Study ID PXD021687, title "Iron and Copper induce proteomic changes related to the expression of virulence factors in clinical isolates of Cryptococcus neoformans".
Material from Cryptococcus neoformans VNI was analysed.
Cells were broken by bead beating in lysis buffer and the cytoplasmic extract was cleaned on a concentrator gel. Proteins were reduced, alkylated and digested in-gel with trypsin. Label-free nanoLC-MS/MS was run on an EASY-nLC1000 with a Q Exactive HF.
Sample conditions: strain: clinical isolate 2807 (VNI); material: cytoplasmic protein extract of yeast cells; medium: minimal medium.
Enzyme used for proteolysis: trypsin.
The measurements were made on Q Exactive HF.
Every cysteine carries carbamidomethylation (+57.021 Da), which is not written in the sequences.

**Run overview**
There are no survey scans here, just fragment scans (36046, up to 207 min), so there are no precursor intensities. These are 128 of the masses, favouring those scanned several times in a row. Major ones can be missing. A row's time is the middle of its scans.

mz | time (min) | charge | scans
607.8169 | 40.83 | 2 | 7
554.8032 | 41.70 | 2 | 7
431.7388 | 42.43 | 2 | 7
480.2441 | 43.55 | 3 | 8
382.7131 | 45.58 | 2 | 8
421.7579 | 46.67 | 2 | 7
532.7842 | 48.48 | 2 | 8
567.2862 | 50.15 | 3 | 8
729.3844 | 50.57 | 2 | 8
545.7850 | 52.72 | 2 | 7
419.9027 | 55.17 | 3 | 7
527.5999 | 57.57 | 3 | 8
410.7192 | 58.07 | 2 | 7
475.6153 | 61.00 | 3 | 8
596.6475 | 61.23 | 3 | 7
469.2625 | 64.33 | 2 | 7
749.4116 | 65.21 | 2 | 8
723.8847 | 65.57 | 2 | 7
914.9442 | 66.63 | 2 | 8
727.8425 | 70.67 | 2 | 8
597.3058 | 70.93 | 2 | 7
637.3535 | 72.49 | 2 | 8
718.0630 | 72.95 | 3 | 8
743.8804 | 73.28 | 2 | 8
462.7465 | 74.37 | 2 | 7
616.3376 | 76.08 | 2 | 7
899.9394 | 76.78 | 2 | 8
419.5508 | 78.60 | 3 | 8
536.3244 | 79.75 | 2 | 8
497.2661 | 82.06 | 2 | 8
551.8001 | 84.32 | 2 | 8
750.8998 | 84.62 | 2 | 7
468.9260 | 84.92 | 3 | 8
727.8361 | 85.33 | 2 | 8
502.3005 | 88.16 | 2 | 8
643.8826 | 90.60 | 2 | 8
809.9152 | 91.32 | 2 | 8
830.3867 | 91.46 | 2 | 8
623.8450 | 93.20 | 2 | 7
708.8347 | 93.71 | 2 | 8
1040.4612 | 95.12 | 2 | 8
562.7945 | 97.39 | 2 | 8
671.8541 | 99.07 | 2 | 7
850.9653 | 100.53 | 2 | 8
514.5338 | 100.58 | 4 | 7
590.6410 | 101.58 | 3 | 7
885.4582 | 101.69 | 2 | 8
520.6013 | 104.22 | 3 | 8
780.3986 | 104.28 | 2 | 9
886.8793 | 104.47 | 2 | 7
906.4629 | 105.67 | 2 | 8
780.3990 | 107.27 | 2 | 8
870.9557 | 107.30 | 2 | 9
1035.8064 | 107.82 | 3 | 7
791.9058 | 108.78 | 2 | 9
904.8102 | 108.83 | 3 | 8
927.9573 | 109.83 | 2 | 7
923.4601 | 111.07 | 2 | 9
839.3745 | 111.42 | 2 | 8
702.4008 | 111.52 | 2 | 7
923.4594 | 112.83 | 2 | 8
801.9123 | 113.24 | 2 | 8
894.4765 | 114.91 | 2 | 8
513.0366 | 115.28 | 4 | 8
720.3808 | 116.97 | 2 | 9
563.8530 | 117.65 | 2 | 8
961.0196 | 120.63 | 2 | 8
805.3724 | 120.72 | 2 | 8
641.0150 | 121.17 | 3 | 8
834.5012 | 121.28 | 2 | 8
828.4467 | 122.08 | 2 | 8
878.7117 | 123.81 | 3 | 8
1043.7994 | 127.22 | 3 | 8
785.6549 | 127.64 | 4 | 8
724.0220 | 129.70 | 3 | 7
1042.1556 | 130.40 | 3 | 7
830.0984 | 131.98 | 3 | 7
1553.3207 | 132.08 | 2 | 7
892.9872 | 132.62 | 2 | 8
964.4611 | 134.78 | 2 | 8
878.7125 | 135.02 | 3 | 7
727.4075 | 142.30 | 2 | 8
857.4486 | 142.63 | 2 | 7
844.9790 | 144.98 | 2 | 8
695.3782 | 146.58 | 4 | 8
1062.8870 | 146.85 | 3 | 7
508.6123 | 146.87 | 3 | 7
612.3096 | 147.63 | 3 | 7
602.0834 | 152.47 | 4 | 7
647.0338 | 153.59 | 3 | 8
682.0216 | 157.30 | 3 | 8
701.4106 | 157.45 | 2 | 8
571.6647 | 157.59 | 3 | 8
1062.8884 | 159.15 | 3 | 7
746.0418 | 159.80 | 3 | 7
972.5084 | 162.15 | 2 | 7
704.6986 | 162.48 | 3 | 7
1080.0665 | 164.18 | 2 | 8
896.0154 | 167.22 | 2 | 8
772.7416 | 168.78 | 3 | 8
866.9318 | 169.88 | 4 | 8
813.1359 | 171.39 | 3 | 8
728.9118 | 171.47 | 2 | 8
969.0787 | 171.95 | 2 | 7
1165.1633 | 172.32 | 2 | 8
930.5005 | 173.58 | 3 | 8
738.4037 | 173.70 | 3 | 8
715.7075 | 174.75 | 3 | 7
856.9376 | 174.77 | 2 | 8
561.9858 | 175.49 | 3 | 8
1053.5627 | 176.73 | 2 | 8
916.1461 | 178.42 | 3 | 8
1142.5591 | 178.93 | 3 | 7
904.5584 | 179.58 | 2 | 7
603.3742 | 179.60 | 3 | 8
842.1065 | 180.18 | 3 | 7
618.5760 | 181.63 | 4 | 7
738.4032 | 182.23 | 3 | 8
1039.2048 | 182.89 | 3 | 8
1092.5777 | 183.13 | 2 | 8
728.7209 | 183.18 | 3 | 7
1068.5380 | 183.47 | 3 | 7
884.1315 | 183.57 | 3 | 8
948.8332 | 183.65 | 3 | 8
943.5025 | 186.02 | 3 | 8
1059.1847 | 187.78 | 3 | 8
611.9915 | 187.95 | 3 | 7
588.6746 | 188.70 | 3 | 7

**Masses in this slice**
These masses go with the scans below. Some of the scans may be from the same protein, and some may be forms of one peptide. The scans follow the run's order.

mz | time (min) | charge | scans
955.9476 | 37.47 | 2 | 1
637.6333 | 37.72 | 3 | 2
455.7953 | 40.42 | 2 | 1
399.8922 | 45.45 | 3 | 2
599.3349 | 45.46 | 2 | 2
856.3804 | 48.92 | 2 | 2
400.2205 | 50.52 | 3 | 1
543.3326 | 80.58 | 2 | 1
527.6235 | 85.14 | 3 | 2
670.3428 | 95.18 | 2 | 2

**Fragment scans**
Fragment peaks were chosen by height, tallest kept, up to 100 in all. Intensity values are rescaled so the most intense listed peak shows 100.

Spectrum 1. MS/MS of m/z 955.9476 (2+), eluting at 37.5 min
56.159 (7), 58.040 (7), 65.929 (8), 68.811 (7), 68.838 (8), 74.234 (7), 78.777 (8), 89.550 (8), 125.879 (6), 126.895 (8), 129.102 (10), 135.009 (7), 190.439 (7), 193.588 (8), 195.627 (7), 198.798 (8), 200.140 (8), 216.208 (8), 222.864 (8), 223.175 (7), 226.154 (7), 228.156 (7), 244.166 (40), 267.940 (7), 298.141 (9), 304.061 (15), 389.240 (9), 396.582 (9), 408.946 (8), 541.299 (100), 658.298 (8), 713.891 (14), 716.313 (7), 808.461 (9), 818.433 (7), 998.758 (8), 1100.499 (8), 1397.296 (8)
Interpreted peaks: 129.102 [y1-H2O], 200.140 [b2], 226.154 [y2-H2O], 244.166 [y2], 298.141 [internal-EPA], 541.299 [y5], 716.313 [b6], 808.461 [y8]
Putative IDs:
  AKEEEEEEEPAVPAEPK [90%]
Source protein: Elongation factor 1-gamma (CNAG_00417, J9VLI9)

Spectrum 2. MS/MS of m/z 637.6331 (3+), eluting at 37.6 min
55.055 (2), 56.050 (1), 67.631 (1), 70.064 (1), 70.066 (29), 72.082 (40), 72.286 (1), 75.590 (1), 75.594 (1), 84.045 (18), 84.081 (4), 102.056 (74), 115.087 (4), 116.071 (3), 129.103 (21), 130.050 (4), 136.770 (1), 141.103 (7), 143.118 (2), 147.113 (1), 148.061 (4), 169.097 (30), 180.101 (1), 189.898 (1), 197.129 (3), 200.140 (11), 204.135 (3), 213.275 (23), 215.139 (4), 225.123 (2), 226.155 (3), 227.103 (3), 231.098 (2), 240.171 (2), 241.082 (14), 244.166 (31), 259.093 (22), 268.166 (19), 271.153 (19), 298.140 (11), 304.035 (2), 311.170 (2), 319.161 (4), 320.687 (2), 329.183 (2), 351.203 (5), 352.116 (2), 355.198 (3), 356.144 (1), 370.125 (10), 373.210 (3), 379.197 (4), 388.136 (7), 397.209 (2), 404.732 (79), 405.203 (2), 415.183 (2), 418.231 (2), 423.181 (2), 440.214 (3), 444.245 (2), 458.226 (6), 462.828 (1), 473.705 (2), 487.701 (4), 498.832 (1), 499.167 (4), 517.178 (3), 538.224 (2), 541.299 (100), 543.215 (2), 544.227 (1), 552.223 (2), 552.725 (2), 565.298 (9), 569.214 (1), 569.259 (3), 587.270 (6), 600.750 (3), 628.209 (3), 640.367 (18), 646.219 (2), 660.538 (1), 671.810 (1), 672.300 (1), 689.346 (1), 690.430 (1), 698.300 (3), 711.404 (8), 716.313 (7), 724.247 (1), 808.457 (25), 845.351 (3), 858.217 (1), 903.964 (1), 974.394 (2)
The same neutral mass as scan 1, in a different charge state and at about the same time. Recurring here: scan 1's b2, b6, y2, y5 and y8.
Interpreted peaks: 70.066 [immonium P], 72.082 [immonium V], 84.045 [immonium E-H2O], 84.081 [immonium K-NH3], 102.056 [immonium E], 129.103 [y1-H2O], 141.103 [internal-PA-CO], 147.113 [y1], 169.097 [internal-PA], 197.129 [internal-VP], 200.140 [b2], 226.155 [y2-H2O], 227.103 [internal-EP], 231.098 [internal-EE-CO], 241.082 [internal-EE-H2O], 244.166 [y2], 259.093 [internal-EE], 268.166 [internal-PAV], 271.153 [y5^2], 298.140 [internal-EPA], 311.170 [b3-H2O], 320.687 [y6^2], 329.183 [b3], 355.198 [y3-H2O], 356.144 [internal-EEP], 370.125 [internal-EEE-H2O], 373.210 [y3], 388.136 [internal-EEE], 397.209 [internal-EPAV], 404.732 [y8^2], 423.181 [b7^2], 440.214 [b4-H2O], 444.245 [y4], 458.226 [b4], 487.701 [b8^2], 517.178 [internal-EEEE], 541.299 [y5], 543.215 [b9-H2O^2], 552.223 [b9^2], 552.725 [b9^2 M+1], 565.298 [internal-PAVPAE], 569.259 [b5-H2O], 587.270 [b5], 600.750 [b10^2], 640.367 [y6], 698.300 [b6-H2O], 711.404 [y7], 716.313 [b6], 808.457 [y8], 845.351 [b7], 974.394 [b8]
Putative IDs:
  AKEEEEEEEPAVPAEPK [99%]
Source protein: Elongation factor 1-gamma (CNAG_00417, J9VLI9)

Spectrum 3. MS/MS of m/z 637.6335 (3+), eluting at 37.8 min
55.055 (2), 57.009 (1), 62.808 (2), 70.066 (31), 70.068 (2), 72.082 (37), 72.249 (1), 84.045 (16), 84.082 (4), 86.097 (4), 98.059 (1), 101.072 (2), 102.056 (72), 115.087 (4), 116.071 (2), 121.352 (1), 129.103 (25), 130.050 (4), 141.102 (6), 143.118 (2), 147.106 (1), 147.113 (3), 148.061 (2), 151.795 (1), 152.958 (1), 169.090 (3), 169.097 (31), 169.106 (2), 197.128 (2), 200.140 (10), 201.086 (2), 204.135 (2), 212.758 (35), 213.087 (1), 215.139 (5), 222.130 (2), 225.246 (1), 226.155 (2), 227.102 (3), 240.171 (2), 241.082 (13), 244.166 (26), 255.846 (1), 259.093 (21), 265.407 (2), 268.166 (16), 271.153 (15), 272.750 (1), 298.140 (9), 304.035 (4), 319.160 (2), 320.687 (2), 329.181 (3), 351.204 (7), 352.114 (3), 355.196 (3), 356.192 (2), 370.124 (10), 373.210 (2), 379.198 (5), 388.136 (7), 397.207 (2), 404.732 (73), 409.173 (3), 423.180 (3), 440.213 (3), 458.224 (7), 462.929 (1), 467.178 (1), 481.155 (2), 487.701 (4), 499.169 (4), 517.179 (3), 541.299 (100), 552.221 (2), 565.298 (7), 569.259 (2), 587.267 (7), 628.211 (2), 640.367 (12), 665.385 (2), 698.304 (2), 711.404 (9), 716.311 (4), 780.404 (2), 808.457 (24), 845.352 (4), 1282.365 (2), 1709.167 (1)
Same precursor as scan 2 and at about the same time. Shared peaks include scan 2's y3, y5, y5^2, y6, y6^2, y7, y8 and y8^2.
Interpreted peaks: 70.066 [immonium P], 72.082 [immonium V], 84.045 [immonium E-H2O], 84.082 [immonium K-NH3], 102.056 [immonium E], 129.103 [y1-H2O], 141.102 [internal-PA-CO], 147.113 [y1], 169.097 [internal-PA], 197.128 [internal-VP], 200.140 [b2], 201.086 [internal-AE], 226.155 [y2-H2O], 227.102 [internal-EP], 241.082 [internal-EE-H2O], 244.166 [y2], 259.093 [internal-EE], 268.166 [internal-PAV], 271.153 [y5^2], 298.140 [internal-EPA], 320.687 [y6^2], 329.181 [b3], 355.196 [y3-H2O], 370.124 [internal-EEE-H2O], 373.210 [y3], 388.136 [internal-EEE], 397.207 [internal-EPAV], 404.732 [y8^2], 423.180 [b7^2], 440.213 [b4-H2O], 458.224 [b4], 487.701 [b8^2], 517.179 [internal-EEEE], 541.299 [y5], 552.221 [b9^2], 565.298 [internal-PAVPAE], 569.259 [b5-H2O], 587.267 [b5], 640.367 [y6], 698.304 [b6-H2O], 711.404 [y7], 716.311 [b6], 808.457 [y8], 845.352 [b7]
Putative IDs:
  AKEEEEEEEPAVPAEPK [99%]
Source protein: Elongation factor 1-gamma (CNAG_00417, J9VLI9)

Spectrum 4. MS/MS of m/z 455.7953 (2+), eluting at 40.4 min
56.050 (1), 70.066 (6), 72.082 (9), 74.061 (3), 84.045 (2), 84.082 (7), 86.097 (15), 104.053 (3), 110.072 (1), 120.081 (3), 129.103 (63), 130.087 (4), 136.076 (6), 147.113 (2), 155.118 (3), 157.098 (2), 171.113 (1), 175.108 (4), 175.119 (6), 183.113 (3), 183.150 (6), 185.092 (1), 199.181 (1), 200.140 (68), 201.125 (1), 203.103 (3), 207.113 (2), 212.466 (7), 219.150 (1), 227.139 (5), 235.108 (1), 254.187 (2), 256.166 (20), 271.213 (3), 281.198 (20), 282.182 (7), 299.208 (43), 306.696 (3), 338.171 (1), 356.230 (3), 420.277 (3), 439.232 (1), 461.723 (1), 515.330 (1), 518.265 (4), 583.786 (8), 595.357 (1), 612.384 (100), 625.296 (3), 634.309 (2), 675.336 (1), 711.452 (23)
Interpreted peaks: 70.066 [immonium P], 72.082 [immonium V], 84.082 [immonium K-NH3], 86.097 [immonium L/I], 175.119 [y1], 183.113 [b2-NH3], 200.140 [b2], 271.213 [a3], 281.198 [b3-H2O], 282.182 [b3-NH3], 299.208 [b3], 306.696 [y5^2], 356.230 [y6^2], 420.277 [y7^2], 515.330 [y4], 595.357 [y5-NH3], 612.384 [y5], 711.452 [y6]
Putative IDs:
  AKVPNLLR [99%]
Source protein: Elongation factor 1-gamma (CNAG_00417, J9VLI9)

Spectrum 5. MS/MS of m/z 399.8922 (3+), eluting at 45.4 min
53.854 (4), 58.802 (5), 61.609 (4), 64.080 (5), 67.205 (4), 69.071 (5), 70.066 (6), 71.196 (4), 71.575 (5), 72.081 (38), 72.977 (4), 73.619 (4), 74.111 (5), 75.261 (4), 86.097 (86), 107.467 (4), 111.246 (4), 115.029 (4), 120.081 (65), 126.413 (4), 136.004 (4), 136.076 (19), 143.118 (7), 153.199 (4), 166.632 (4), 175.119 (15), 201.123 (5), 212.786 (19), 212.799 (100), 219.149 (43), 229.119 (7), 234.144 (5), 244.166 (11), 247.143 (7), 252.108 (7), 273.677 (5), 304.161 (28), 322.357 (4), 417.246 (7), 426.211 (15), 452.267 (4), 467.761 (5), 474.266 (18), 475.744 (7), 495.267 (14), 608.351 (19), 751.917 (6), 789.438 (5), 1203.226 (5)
Interpreted peaks: 70.066 [immonium P], 72.081 [immonium V], 86.097 [immonium L/I], 120.081 [immonium F], 201.123 [internal-VE-CO], 219.149 [a2], 229.119 [internal-VE], 244.166 [y2], 247.143 [b2], 252.108 [internal-NH], 467.761 [y8-NH3^2], 495.267 [y4], 608.351 [y5]
Putative IDs:
  FVETIINHPK [90%]
Source protein: Elongation factor 1-gamma (CNAG_00417, J9VLI9)

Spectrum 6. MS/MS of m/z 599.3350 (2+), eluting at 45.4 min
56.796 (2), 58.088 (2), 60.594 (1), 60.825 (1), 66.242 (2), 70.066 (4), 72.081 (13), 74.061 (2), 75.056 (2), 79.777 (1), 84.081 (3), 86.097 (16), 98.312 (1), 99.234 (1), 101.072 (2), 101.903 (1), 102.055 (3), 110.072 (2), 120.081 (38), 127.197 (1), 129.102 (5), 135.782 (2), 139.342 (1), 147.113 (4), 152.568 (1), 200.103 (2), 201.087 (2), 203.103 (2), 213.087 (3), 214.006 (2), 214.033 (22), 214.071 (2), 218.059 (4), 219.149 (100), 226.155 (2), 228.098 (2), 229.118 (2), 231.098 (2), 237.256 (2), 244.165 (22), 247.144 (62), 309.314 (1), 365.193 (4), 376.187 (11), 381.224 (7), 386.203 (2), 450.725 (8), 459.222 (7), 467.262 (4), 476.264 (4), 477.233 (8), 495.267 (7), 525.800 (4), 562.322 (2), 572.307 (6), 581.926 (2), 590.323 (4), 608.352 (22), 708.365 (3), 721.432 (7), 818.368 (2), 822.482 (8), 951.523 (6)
Same neutral mass as scan 5, in a different charge state and at about the same time. Recurring here: that scan's b2, y2, y4 and y5.
Interpreted peaks: 70.066 [immonium P], 72.081 [immonium V], 74.061 [immonium T], 84.081 [immonium K-NH3], 86.097 [immonium L/I], 102.055 [immonium E], 110.072 [immonium H], 120.081 [immonium F], 129.102 [y1-H2O], 147.113 [y1], 203.103 [internal-ET-CO], 213.087 [internal-ET-H2O], 219.149 [a2], 226.155 [y2-H2O], 229.118 [internal-VE], 231.098 [internal-ET], 244.165 [y2], 247.144 [b2], 365.193 [internal-INH], 376.187 [b3], 381.224 [y3], 459.222 [b4-H2O], 467.262 [y8-H2O^2], 476.264 [y8^2], 477.233 [b4], 495.267 [y4], 525.800 [y9^2], 562.322 [a5], 572.307 [b5-H2O], 590.323 [b5], 608.352 [y5], 721.432 [y6], 822.482 [y7], 951.523 [y8]
Putative IDs:
  FVETIINHPK [99%]
Source protein: Elongation factor 1-gamma (CNAG_00417, J9VLI9)

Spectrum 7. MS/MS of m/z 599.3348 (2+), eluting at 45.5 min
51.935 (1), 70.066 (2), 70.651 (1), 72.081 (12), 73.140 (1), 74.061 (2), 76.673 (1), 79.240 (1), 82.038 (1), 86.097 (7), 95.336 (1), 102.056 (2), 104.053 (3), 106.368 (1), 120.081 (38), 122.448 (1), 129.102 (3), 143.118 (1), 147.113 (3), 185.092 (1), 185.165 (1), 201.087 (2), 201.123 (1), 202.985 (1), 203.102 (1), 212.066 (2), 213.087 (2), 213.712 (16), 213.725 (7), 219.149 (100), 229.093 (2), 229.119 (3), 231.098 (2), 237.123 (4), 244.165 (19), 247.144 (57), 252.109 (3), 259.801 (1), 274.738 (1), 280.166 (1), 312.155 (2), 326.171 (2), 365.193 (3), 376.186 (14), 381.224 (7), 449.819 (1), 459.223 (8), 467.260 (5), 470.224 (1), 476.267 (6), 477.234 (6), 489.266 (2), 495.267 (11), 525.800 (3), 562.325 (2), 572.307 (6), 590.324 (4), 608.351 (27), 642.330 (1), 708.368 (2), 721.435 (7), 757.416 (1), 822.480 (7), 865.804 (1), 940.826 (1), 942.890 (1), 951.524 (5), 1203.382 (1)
The same neutral mass as scan 5, in a different charge state and at about the same time. Recurring here: that scan's b2, y2, y4 and y5.
Interpreted peaks: 70.066 [immonium P], 72.081 [immonium V], 74.061 [immonium T], 86.097 [immonium L/I], 102.056 [immonium E], 120.081 [immonium F], 129.102 [y1-H2O], 147.113 [y1], 201.123 [internal-VE-CO], 203.102 [internal-ET-CO], 213.087 [internal-ET-H2O], 219.149 [a2], 229.119 [internal-VE], 231.098 [internal-ET], 244.165 [y2], 247.144 [b2], 252.109 [internal-NH], 365.193 [internal-INH], 376.186 [b3], 381.224 [y3], 459.223 [b4-H2O], 467.260 [y8-H2O^2], 476.267 [y8^2], 477.234 [b4], 495.267 [y4], 525.800 [y9^2], 562.325 [a5], 572.307 [b5-H2O], 590.324 [b5], 608.351 [y5], 721.435 [y6], 822.480 [y7], 951.524 [y8]
Putative IDs:
  FVETIINHPK [99%]
Source protein: Elongation factor 1-gamma (CNAG_00417, J9VLI9)

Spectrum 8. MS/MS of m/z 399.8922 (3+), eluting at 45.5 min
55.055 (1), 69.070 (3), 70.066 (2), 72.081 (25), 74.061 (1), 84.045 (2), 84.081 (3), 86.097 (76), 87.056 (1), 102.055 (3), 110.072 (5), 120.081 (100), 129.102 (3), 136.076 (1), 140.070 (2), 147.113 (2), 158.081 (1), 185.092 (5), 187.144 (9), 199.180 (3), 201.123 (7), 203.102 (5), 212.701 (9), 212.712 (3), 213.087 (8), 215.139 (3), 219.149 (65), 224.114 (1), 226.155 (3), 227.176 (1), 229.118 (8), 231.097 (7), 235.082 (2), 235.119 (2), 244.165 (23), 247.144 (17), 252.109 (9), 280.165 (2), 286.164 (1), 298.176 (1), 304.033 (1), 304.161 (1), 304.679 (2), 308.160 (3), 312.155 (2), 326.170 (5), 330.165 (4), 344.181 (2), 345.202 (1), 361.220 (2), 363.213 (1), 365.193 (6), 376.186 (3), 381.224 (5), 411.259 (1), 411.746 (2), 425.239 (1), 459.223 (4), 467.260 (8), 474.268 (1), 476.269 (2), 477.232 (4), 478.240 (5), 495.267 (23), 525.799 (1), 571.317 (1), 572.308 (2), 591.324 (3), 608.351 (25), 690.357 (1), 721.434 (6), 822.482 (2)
Same precursor as scan 5 and at about the same time. Recurring here: scan 5's b2, y2, y4 and y5.
Interpreted peaks: 70.066 [immonium P], 72.081 [immonium V], 74.061 [y1^2], 84.045 [immonium E-H2O], 84.081 [immonium K-NH3], 86.097 [immonium L/I], 87.056 [immonium N], 102.055 [immonium E], 110.072 [immonium H], 120.081 [immonium F], 129.102 [y1-H2O], 147.113 [y1], 187.144 [internal-TI-CO], 199.180 [internal-II-CO], 201.123 [internal-VE-CO], 203.102 [internal-ET-CO], 213.087 [internal-ET-H2O], 215.139 [internal-TI], 219.149 [a2], 224.114 [internal-NH-CO], 226.155 [y2-H2O], 227.176 [internal-II], 229.118 [internal-VE], 231.097 [internal-ET], 235.119 [internal-HP], 244.165 [y2], 247.144 [b2], 252.109 [internal-NH], 304.679 [y5^2], 312.155 [internal-VET-H2O], 326.170 [internal-ETI-H2O], 330.165 [internal-VET], 344.181 [internal-ETI], 361.220 [y6^2], 363.213 [y3-H2O], 365.193 [internal-INH], 376.186 [b3], 381.224 [y3], 411.746 [y7^2], 459.223 [b4-H2O], 467.260 [y8-H2O^2], 476.269 [y8^2], 477.232 [b4], 478.240 [y4-NH3], 495.267 [y4], 525.799 [y9^2], 572.308 [b5-H2O], 591.324 [y5-NH3], 608.351 [y5], 721.434 [y6], 822.482 [y7]
Putative IDs:
  FVETIINHPK [99%]
Source protein: Elongation factor 1-gamma (CNAG_00417, J9VLI9)

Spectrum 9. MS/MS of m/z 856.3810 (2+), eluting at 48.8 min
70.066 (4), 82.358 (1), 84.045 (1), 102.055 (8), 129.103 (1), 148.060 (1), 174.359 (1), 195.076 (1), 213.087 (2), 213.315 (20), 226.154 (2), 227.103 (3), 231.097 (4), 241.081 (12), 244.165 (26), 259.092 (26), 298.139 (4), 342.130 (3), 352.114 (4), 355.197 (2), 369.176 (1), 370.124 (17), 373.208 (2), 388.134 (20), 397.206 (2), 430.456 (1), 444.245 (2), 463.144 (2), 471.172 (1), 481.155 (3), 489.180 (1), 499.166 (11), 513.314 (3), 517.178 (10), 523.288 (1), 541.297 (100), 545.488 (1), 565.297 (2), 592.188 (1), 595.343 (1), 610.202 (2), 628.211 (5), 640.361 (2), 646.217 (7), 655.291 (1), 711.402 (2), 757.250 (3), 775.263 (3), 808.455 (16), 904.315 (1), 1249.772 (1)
Relative to scan 2, this peptide measures about 199.13 Da lighter. The peaks in common include scan 2's y2, y3, y4, y5, y6, y7 and y8. Moved by the same mass: that scan's b4 to 259.092 (b2 here), b5 to 388.134 (b3 here), b6 to 517.178 (b4 here), b7 to 646.217 (b5 here), b8 to 775.263 (b6 here).
Interpreted peaks: 70.066 [immonium P], 84.045 [immonium E-H2O], 102.055 [a1], 129.103 [y1-H2O], 226.154 [y2-H2O], 227.103 [internal-EP], 231.097 [a2], 241.081 [b2-H2O], 244.165 [y2], 259.092 [b2], 298.139 [internal-EPA], 355.197 [y3-H2O], 370.124 [b3-H2O], 373.208 [y3], 388.134 [b3], 397.206 [internal-EPAV], 444.245 [y4], 489.180 [a4], 499.166 [b4-H2O], 517.178 [b4], 523.288 [y5-H2O], 541.297 [y5], 565.297 [internal-PAVPAE], 628.211 [b5-H2O], 640.361 [y6], 646.217 [b5], 711.402 [y7], 757.250 [b6-H2O], 775.263 [b6], 808.455 [y8]
Putative IDs:
  EEEEEEEPAVPAEPK [99%]
Source protein: Elongation factor 1-gamma (CNAG_00417, J9VLI9)

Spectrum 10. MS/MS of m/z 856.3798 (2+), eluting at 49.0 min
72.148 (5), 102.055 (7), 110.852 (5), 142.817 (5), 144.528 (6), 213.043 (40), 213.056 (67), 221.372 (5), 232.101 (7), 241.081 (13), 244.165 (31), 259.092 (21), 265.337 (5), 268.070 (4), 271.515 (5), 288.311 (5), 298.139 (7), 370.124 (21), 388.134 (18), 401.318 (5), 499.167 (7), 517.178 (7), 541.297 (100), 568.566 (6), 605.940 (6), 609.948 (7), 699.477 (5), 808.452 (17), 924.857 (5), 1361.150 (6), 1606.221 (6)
Same precursor as scan 9 and at about the same time. Recurring here: that scan's b2, b3, b4, y2, y5 and y8.
Interpreted peaks: 102.055 [a1], 241.081 [b2-H2O], 244.165 [y2], 259.092 [b2], 298.139 [internal-EPA], 370.124 [b3-H2O], 388.134 [b3], 499.167 [b4-H2O], 517.178 [b4], 541.297 [y5], 808.452 [y8]
Putative IDs:
  EEEEEEEPAVPAEPK [90%]
Source protein: Elongation factor 1-gamma (CNAG_00417, J9VLI9)

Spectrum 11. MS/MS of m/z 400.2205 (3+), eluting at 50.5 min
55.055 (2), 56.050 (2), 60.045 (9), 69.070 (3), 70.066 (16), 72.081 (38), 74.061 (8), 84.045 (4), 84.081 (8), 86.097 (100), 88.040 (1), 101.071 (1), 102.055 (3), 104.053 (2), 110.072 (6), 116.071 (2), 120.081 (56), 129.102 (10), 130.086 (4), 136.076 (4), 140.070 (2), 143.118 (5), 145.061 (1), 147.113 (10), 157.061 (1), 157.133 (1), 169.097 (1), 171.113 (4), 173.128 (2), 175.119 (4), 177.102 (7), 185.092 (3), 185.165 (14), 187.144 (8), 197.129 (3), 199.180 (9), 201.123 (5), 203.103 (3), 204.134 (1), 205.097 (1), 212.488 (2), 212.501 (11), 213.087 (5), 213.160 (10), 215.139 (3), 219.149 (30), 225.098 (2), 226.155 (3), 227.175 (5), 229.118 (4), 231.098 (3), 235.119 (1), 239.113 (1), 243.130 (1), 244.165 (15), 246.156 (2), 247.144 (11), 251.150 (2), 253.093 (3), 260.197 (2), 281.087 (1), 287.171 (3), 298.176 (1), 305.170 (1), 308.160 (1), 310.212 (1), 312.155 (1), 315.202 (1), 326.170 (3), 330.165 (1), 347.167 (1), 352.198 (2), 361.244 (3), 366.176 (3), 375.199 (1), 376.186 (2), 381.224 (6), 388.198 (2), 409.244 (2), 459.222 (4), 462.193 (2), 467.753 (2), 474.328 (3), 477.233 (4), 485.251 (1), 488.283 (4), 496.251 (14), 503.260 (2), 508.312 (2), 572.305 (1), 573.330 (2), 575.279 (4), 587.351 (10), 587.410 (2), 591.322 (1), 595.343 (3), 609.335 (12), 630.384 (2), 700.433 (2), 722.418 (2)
Relative to scan 6, the neutral mass is about 0.98 Da heavier. Recurring here: scan 6's b2, b3, b4, y1, y2 and y3. Shifted by that mass: that scan's y4 to 496.251, y5 to 609.335, y6 to 722.418.
Interpreted peaks: 70.066 [immonium P], 72.081 [immonium V], 74.061 [y1^2], 84.045 [immonium E-H2O], 84.081 [immonium K-NH3], 86.097 [immonium L/I], 102.055 [immonium E], 110.072 [immonium H], 120.081 [immonium F], 129.102 [y1-H2O], 130.086 [y1-NH3], 147.113 [y1], 187.144 [internal-TI-CO], 197.129 [internal-TI-H2O], 199.180 [internal-II-CO], 201.123 [internal-VE-CO], 203.103 [internal-ET-CO], 213.087 [internal-ET-H2O], 215.139 [internal-TI], 219.149 [a2], 225.098 [internal-N[Deamidated]H-CO], 226.155 [y2-H2O], 227.175 [internal-II], 229.118 [internal-VE], 231.098 [internal-ET], 235.119 [internal-HP], 244.165 [y2], 247.144 [b2], 253.093 [internal-N[Deamidated]H], 305.170 [y5^2], 312.155 [internal-VET-H2O], 330.165 [internal-VET], 366.176 [internal-IN[Deamidated]H], 376.186 [b3], 381.224 [y3], 459.222 [b4-H2O], 467.753 [y8-H2O^2], 477.233 [b4], 496.251 [y4], 572.305 [b5-H2O], 609.335 [y5], 722.418 [y6]
Putative IDs:
  FVETIIN[Deamidated]HPK [99%]
Source protein: Elongation factor 1-gamma (CNAG_00417, J9VLI9)

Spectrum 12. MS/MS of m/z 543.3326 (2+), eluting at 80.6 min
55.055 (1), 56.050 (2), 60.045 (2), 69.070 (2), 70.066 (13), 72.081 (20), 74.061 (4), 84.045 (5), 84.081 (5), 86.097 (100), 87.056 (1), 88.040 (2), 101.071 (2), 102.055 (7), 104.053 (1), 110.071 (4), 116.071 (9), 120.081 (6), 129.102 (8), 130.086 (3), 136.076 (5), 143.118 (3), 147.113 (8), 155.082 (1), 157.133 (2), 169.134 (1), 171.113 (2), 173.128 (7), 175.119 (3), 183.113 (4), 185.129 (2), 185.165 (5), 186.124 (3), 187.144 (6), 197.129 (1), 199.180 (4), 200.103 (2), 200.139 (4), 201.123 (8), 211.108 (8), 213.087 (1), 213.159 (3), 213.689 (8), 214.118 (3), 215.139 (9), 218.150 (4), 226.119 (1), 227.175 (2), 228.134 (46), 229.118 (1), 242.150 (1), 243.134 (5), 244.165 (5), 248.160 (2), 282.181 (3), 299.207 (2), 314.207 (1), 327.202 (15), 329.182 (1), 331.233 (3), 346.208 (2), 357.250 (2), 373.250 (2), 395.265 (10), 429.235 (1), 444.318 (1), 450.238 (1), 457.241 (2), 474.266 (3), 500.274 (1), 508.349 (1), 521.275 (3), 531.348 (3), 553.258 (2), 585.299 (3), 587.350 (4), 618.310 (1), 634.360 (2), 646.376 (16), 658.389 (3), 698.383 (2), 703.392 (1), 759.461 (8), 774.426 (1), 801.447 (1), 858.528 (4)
Interpreted peaks: 60.045 [immonium S], 72.081 [immonium V], 84.081 [immonium K-NH3], 86.097 [immonium L/I], 87.056 [immonium N], 88.040 [immonium D], 129.102 [y1-H2O], 130.086 [y1-NH3], 147.113 [y1], 157.133 [internal-LA-CO], 185.129 [internal-LA], 185.165 [internal-VI-CO], 186.124 [internal-NV-CO], 199.180 [internal-IL-CO], 200.139 [a2], 201.123 [y2-NH3], 211.108 [b2-NH3], 213.159 [internal-VI], 214.118 [internal-NV], 218.150 [y2], 227.175 [internal-IL], 228.134 [b2], 229.118 [internal-ID], 299.207 [a3], 314.207 [y3-NH3], 327.202 [b3], 331.233 [y3], 429.235 [internal-IDSI], 444.318 [y4], 531.348 [y5], 646.376 [y6], 759.461 [y7], 858.528 [y8]
Putative IDs:
  LNVIDSILAK [99%]
Source protein: Elongation factor 1-gamma (CNAG_00417, J9VLI9)

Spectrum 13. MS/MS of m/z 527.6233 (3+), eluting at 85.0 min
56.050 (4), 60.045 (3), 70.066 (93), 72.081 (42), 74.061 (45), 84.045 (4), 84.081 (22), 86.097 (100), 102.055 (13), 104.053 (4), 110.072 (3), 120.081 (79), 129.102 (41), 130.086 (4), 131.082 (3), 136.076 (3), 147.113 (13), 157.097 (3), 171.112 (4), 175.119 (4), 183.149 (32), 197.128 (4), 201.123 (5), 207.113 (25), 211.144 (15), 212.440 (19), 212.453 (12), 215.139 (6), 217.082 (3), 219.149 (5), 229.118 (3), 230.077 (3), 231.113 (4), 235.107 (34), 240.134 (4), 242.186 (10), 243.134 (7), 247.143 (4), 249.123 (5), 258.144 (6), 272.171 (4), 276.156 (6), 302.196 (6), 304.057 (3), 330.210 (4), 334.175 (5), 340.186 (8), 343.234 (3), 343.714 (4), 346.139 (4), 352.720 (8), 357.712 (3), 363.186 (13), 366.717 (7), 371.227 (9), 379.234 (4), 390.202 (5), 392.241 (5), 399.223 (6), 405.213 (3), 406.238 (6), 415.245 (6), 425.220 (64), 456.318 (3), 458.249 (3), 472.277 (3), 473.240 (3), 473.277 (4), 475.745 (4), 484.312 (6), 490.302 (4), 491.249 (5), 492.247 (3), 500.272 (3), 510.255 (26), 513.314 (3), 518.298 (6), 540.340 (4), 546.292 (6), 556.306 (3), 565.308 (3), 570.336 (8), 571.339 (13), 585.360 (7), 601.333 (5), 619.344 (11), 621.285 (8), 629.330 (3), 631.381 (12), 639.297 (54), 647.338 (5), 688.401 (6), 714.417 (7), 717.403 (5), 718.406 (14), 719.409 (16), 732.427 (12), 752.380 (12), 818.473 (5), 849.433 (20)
Interpreted peaks: 60.045 [immonium S], 70.066 [immonium P], 74.061 [y1^2], 84.045 [immonium E-H2O], 84.081 [immonium K-NH3], 86.097 [immonium L/I], 102.055 [immonium E], 120.081 [immonium F], 129.102 [y1-H2O], 130.086 [y1-NH3], 147.113 [y1], 183.149 [internal-PI-CO], 207.113 [internal-FS-CO], 211.144 [internal-PI], 215.139 [internal-EI-CO], 217.082 [internal-SE], 231.113 [internal-FT-H2O], 235.107 [internal-FS], 242.186 [b2], 243.134 [internal-EI], 249.123 [internal-FT], 258.144 [y2-H2O], 276.156 [y2], 340.186 [internal-PIE], 343.234 [a3], 357.712 [b6-H2O^2], 363.186 [y3], 366.717 [b6^2], 371.227 [b3], 390.202 [internal-EIF], 406.238 [b7-H2O^2], 415.245 [b7^2], 425.220 [y7^2], 456.318 [a4], 475.745 [y8^2], 484.312 [b4], 491.249 [internal-EIFT], 492.247 [y4-H2O], 510.255 [y4], 518.298 [internal-KEIF], 601.333 [b10-NH3^2], 621.285 [y5-H2O], 631.381 [b5], 639.297 [y5], 714.417 [b6-H2O], 732.427 [b6], 752.380 [y6], 849.433 [y7]
Putative IDs:
  LKEIFTPIEFSEK [99%]
Source protein: Elongation factor 1-gamma (CNAG_00417, J9VLI9)

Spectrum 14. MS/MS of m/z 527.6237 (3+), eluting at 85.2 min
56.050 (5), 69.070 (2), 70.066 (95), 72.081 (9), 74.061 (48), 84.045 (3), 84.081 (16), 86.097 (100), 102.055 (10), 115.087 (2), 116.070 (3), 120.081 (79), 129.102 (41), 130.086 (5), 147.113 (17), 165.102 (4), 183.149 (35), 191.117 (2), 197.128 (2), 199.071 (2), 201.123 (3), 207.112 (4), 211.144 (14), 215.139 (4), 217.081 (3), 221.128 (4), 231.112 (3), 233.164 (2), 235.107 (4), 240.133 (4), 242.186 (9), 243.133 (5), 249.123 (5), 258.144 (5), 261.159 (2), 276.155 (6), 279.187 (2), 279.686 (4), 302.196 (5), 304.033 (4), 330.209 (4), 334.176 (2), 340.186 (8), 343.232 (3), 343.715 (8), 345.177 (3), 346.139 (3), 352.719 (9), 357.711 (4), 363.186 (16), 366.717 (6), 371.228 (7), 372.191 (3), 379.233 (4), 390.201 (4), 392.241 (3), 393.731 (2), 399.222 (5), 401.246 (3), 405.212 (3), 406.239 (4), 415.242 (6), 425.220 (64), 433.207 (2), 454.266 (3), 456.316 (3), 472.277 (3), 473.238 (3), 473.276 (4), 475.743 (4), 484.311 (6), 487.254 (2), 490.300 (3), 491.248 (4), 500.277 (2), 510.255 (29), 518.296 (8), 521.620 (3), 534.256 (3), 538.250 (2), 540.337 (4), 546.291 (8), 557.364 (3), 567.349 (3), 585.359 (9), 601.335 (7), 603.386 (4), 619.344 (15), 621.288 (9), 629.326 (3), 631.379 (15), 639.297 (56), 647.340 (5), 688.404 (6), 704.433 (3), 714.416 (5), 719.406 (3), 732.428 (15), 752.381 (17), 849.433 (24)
Same precursor as scan 13 and at about the same time. The peaks in common include that scan's y2, y3, y4, y5, y6, y7, y7^2 and y8^2.
Interpreted peaks: 70.066 [immonium P], 74.061 [y1^2], 84.045 [immonium E-H2O], 84.081 [immonium K-NH3], 86.097 [immonium L/I], 102.055 [immonium E], 120.081 [immonium F], 129.102 [y1-H2O], 130.086 [y1-NH3], 147.113 [y1], 183.149 [internal-PI-CO], 199.071 [internal-SE-H2O], 207.112 [internal-FS-CO], 211.144 [internal-PI], 215.139 [internal-EI-CO], 217.081 [internal-SE], 221.128 [internal-FT-CO], 231.112 [internal-FT-H2O], 233.164 [internal-IF-CO], 235.107 [internal-FS], 242.186 [b2], 243.133 [internal-EI], 249.123 [internal-FT], 258.144 [y2-H2O], 261.159 [internal-IF], 276.155 [y2], 340.186 [internal-PIE], 343.232 [a3], 345.177 [y3-H2O], 357.711 [b6-H2O^2], 363.186 [y3], 366.717 [b6^2], 371.228 [b3], 372.191 [internal-EIF-H2O], 390.201 [internal-EIF], 406.239 [b7-H2O^2], 415.242 [b7^2], 425.220 [y7^2], 456.316 [a4], 475.743 [y8^2], 484.311 [b4], 487.254 [internal-PIEF], 491.248 [internal-EIFT], 510.255 [y4], 518.296 [internal-KEIF], 521.620 [precursor-H2O^3], 603.386 [a5], 621.288 [y5-H2O], 631.379 [b5], 639.297 [y5], 704.433 [a6], 714.416 [b6-H2O], 732.428 [b6], 752.381 [y6], 849.433 [y7]
Putative IDs:
  LKEIFTPIEFSEK [99%]
Source protein: Elongation factor 1-gamma (CNAG_00417, J9VLI9)

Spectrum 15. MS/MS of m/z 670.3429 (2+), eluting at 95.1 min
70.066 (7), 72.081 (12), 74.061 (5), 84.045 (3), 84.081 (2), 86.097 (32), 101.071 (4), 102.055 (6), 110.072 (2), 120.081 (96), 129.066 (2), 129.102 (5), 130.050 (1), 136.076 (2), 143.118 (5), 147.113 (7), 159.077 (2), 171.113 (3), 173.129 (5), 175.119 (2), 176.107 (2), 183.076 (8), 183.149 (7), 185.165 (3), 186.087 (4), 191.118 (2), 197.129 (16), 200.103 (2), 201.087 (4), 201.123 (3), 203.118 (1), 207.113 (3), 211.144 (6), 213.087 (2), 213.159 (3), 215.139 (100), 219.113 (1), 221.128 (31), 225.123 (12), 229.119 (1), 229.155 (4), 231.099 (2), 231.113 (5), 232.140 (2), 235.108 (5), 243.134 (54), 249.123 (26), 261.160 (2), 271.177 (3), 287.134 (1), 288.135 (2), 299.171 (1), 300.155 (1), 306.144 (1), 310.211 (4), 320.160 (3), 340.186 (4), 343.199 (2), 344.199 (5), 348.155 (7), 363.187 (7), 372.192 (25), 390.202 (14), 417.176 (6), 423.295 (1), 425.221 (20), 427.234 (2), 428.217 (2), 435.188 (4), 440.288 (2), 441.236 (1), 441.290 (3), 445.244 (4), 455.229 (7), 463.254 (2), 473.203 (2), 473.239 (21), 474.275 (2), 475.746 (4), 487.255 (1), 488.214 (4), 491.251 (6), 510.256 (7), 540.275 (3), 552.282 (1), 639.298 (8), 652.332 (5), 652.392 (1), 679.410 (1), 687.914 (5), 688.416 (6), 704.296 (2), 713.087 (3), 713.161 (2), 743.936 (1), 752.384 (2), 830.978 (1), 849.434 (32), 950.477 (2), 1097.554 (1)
Relative to scan 13, the neutral mass is about 241.18 Da lighter. The peaks in common include that scan's y1, y3, y4, y5, y6, y7, y7^2 and y8^2. Shifted by that mass: scan 13's b4 to 243.134 (b2 here), b5 to 390.202 (b3 here), b6 to 491.251 (b4 here).
Interpreted peaks: 70.066 [immonium P], 74.061 [immonium T], 84.045 [immonium E-H2O], 84.081 [immonium K-NH3], 86.097 [immonium L/I], 102.055 [a1], 120.081 [immonium F], 129.102 [y1-H2O], 147.113 [y1], 183.149 [internal-PI-CO], 207.113 [internal-FS-CO], 211.144 [internal-PI], 215.139 [a2], 221.128 [internal-FT-CO], 225.123 [b2-H2O], 231.113 [internal-FT-H2O], 235.108 [internal-FS], 243.134 [b2], 249.123 [internal-FT], 261.160 [internal-IF], 340.186 [internal-PIE], 363.187 [y3], 372.192 [b3-H2O], 390.202 [b3], 425.221 [y7^2], 441.236 [internal-TPIE], 463.254 [a4], 473.239 [b4-H2O], 475.746 [y8^2], 487.255 [internal-PIEF], 491.251 [b4], 510.256 [y4], 540.275 [y9-H2O^2], 639.298 [y5], 752.384 [y6], 849.434 [y7], 950.477 [y8], 1097.554 [y9]
Putative IDs:
  EIFTPIEFSEK [99%]
Source protein: Elongation factor 1-gamma (CNAG_00417, J9VLI9)

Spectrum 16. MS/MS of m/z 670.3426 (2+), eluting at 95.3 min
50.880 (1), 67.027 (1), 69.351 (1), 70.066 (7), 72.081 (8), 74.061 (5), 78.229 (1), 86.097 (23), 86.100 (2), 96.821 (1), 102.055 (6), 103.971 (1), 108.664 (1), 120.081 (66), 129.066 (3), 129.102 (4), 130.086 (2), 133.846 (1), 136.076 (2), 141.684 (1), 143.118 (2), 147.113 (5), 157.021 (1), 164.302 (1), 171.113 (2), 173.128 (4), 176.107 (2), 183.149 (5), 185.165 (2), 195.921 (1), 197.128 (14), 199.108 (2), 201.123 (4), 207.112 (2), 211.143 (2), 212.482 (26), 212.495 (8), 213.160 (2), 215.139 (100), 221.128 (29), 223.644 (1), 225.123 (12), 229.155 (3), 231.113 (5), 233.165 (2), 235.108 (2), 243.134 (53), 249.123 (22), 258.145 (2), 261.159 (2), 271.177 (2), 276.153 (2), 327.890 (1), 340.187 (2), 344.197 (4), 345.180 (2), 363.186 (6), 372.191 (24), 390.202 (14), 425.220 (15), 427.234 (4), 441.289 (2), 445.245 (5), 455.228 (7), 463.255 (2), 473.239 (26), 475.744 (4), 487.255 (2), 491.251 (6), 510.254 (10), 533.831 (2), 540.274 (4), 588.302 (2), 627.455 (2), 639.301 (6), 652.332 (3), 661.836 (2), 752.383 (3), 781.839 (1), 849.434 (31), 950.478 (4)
Same precursor as scan 15 and at about the same time. Recurring here: scan 15's y3, y4, y5, y6, y7, y7^2, y8 and y8^2.
Interpreted peaks: 70.066 [immonium P], 74.061 [immonium T], 86.097 [immonium L/I], 102.055 [a1], 120.081 [immonium F], 129.102 [y1-H2O], 130.086 [y1-NH3], 147.113 [y1], 171.113 [internal-TP-CO], 183.149 [internal-PI-CO], 199.108 [internal-TP], 207.112 [internal-FS-CO], 211.143 [internal-PI], 215.139 [a2], 221.128 [internal-FT-CO], 225.123 [b2-H2O], 231.113 [internal-FT-H2O], 233.165 [internal-IF-CO], 235.108 [internal-FS], 243.134 [b2], 249.123 [internal-FT], 258.145 [y2-H2O], 261.159 [internal-IF], 276.153 [y2], 340.187 [internal-PIE], 345.180 [y3-H2O], 363.186 [y3], 372.191 [b3-H2O], 390.202 [b3], 425.220 [y7^2], 463.255 [a4], 473.239 [b4-H2O], 475.744 [y8^2], 487.255 [internal-PIEF], 491.251 [b4], 510.254 [y4], 540.274 [y9-H2O^2], 588.302 [b5], 639.301 [y5], 661.836 [precursor-NH3^2], 752.383 [y6], 849.434 [y7], 950.478 [y8]
Putative IDs:
  EIFTPIEFSEK [99%]
Source protein: Elongation factor 1-gamma (CNAG_00417, J9VLI9)

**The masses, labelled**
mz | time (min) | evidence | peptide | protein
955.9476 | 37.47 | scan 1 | AKEEEEEEEPAVPAEPK | Elongation factor 1-gamma (J9VLI9)
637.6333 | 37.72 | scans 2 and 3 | AKEEEEEEEPAVPAEPK | Elongation factor 1-gamma (J9VLI9)
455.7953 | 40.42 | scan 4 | AKVPNLLR | Elongation factor 1-gamma (J9VLI9)
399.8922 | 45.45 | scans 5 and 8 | FVETIINHPK | Elongation factor 1-gamma (J9VLI9)
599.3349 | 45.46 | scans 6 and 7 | FVETIINHPK | Elongation factor 1-gamma (J9VLI9)
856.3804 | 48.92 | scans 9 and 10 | EEEEEEEPAVPAEPK | Elongation factor 1-gamma (J9VLI9)
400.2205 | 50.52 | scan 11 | FVETIIN[Deamidated]HPK | Elongation factor 1-gamma (J9VLI9)
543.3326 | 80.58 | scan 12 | LNVIDSILAK | Elongation factor 1-gamma (J9VLI9)
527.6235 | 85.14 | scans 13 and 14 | LKEIFTPIEFSEK | Elongation factor 1-gamma (J9VLI9)
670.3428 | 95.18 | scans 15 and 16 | EIFTPIEFSEK | Elongation factor 1-gamma (J9VLI9)

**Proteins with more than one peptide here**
- Scans 1, 2, 3, 4, 5, 6, 7, 8, 9, 10, 11, 12, 13, 14, 15 and 16: 7 peptides of Elongation factor 1-gamma (CNAG_00417, J9VLI9). These scans cover residues 139-148, 182-212 and 243-259 of its 419 residues.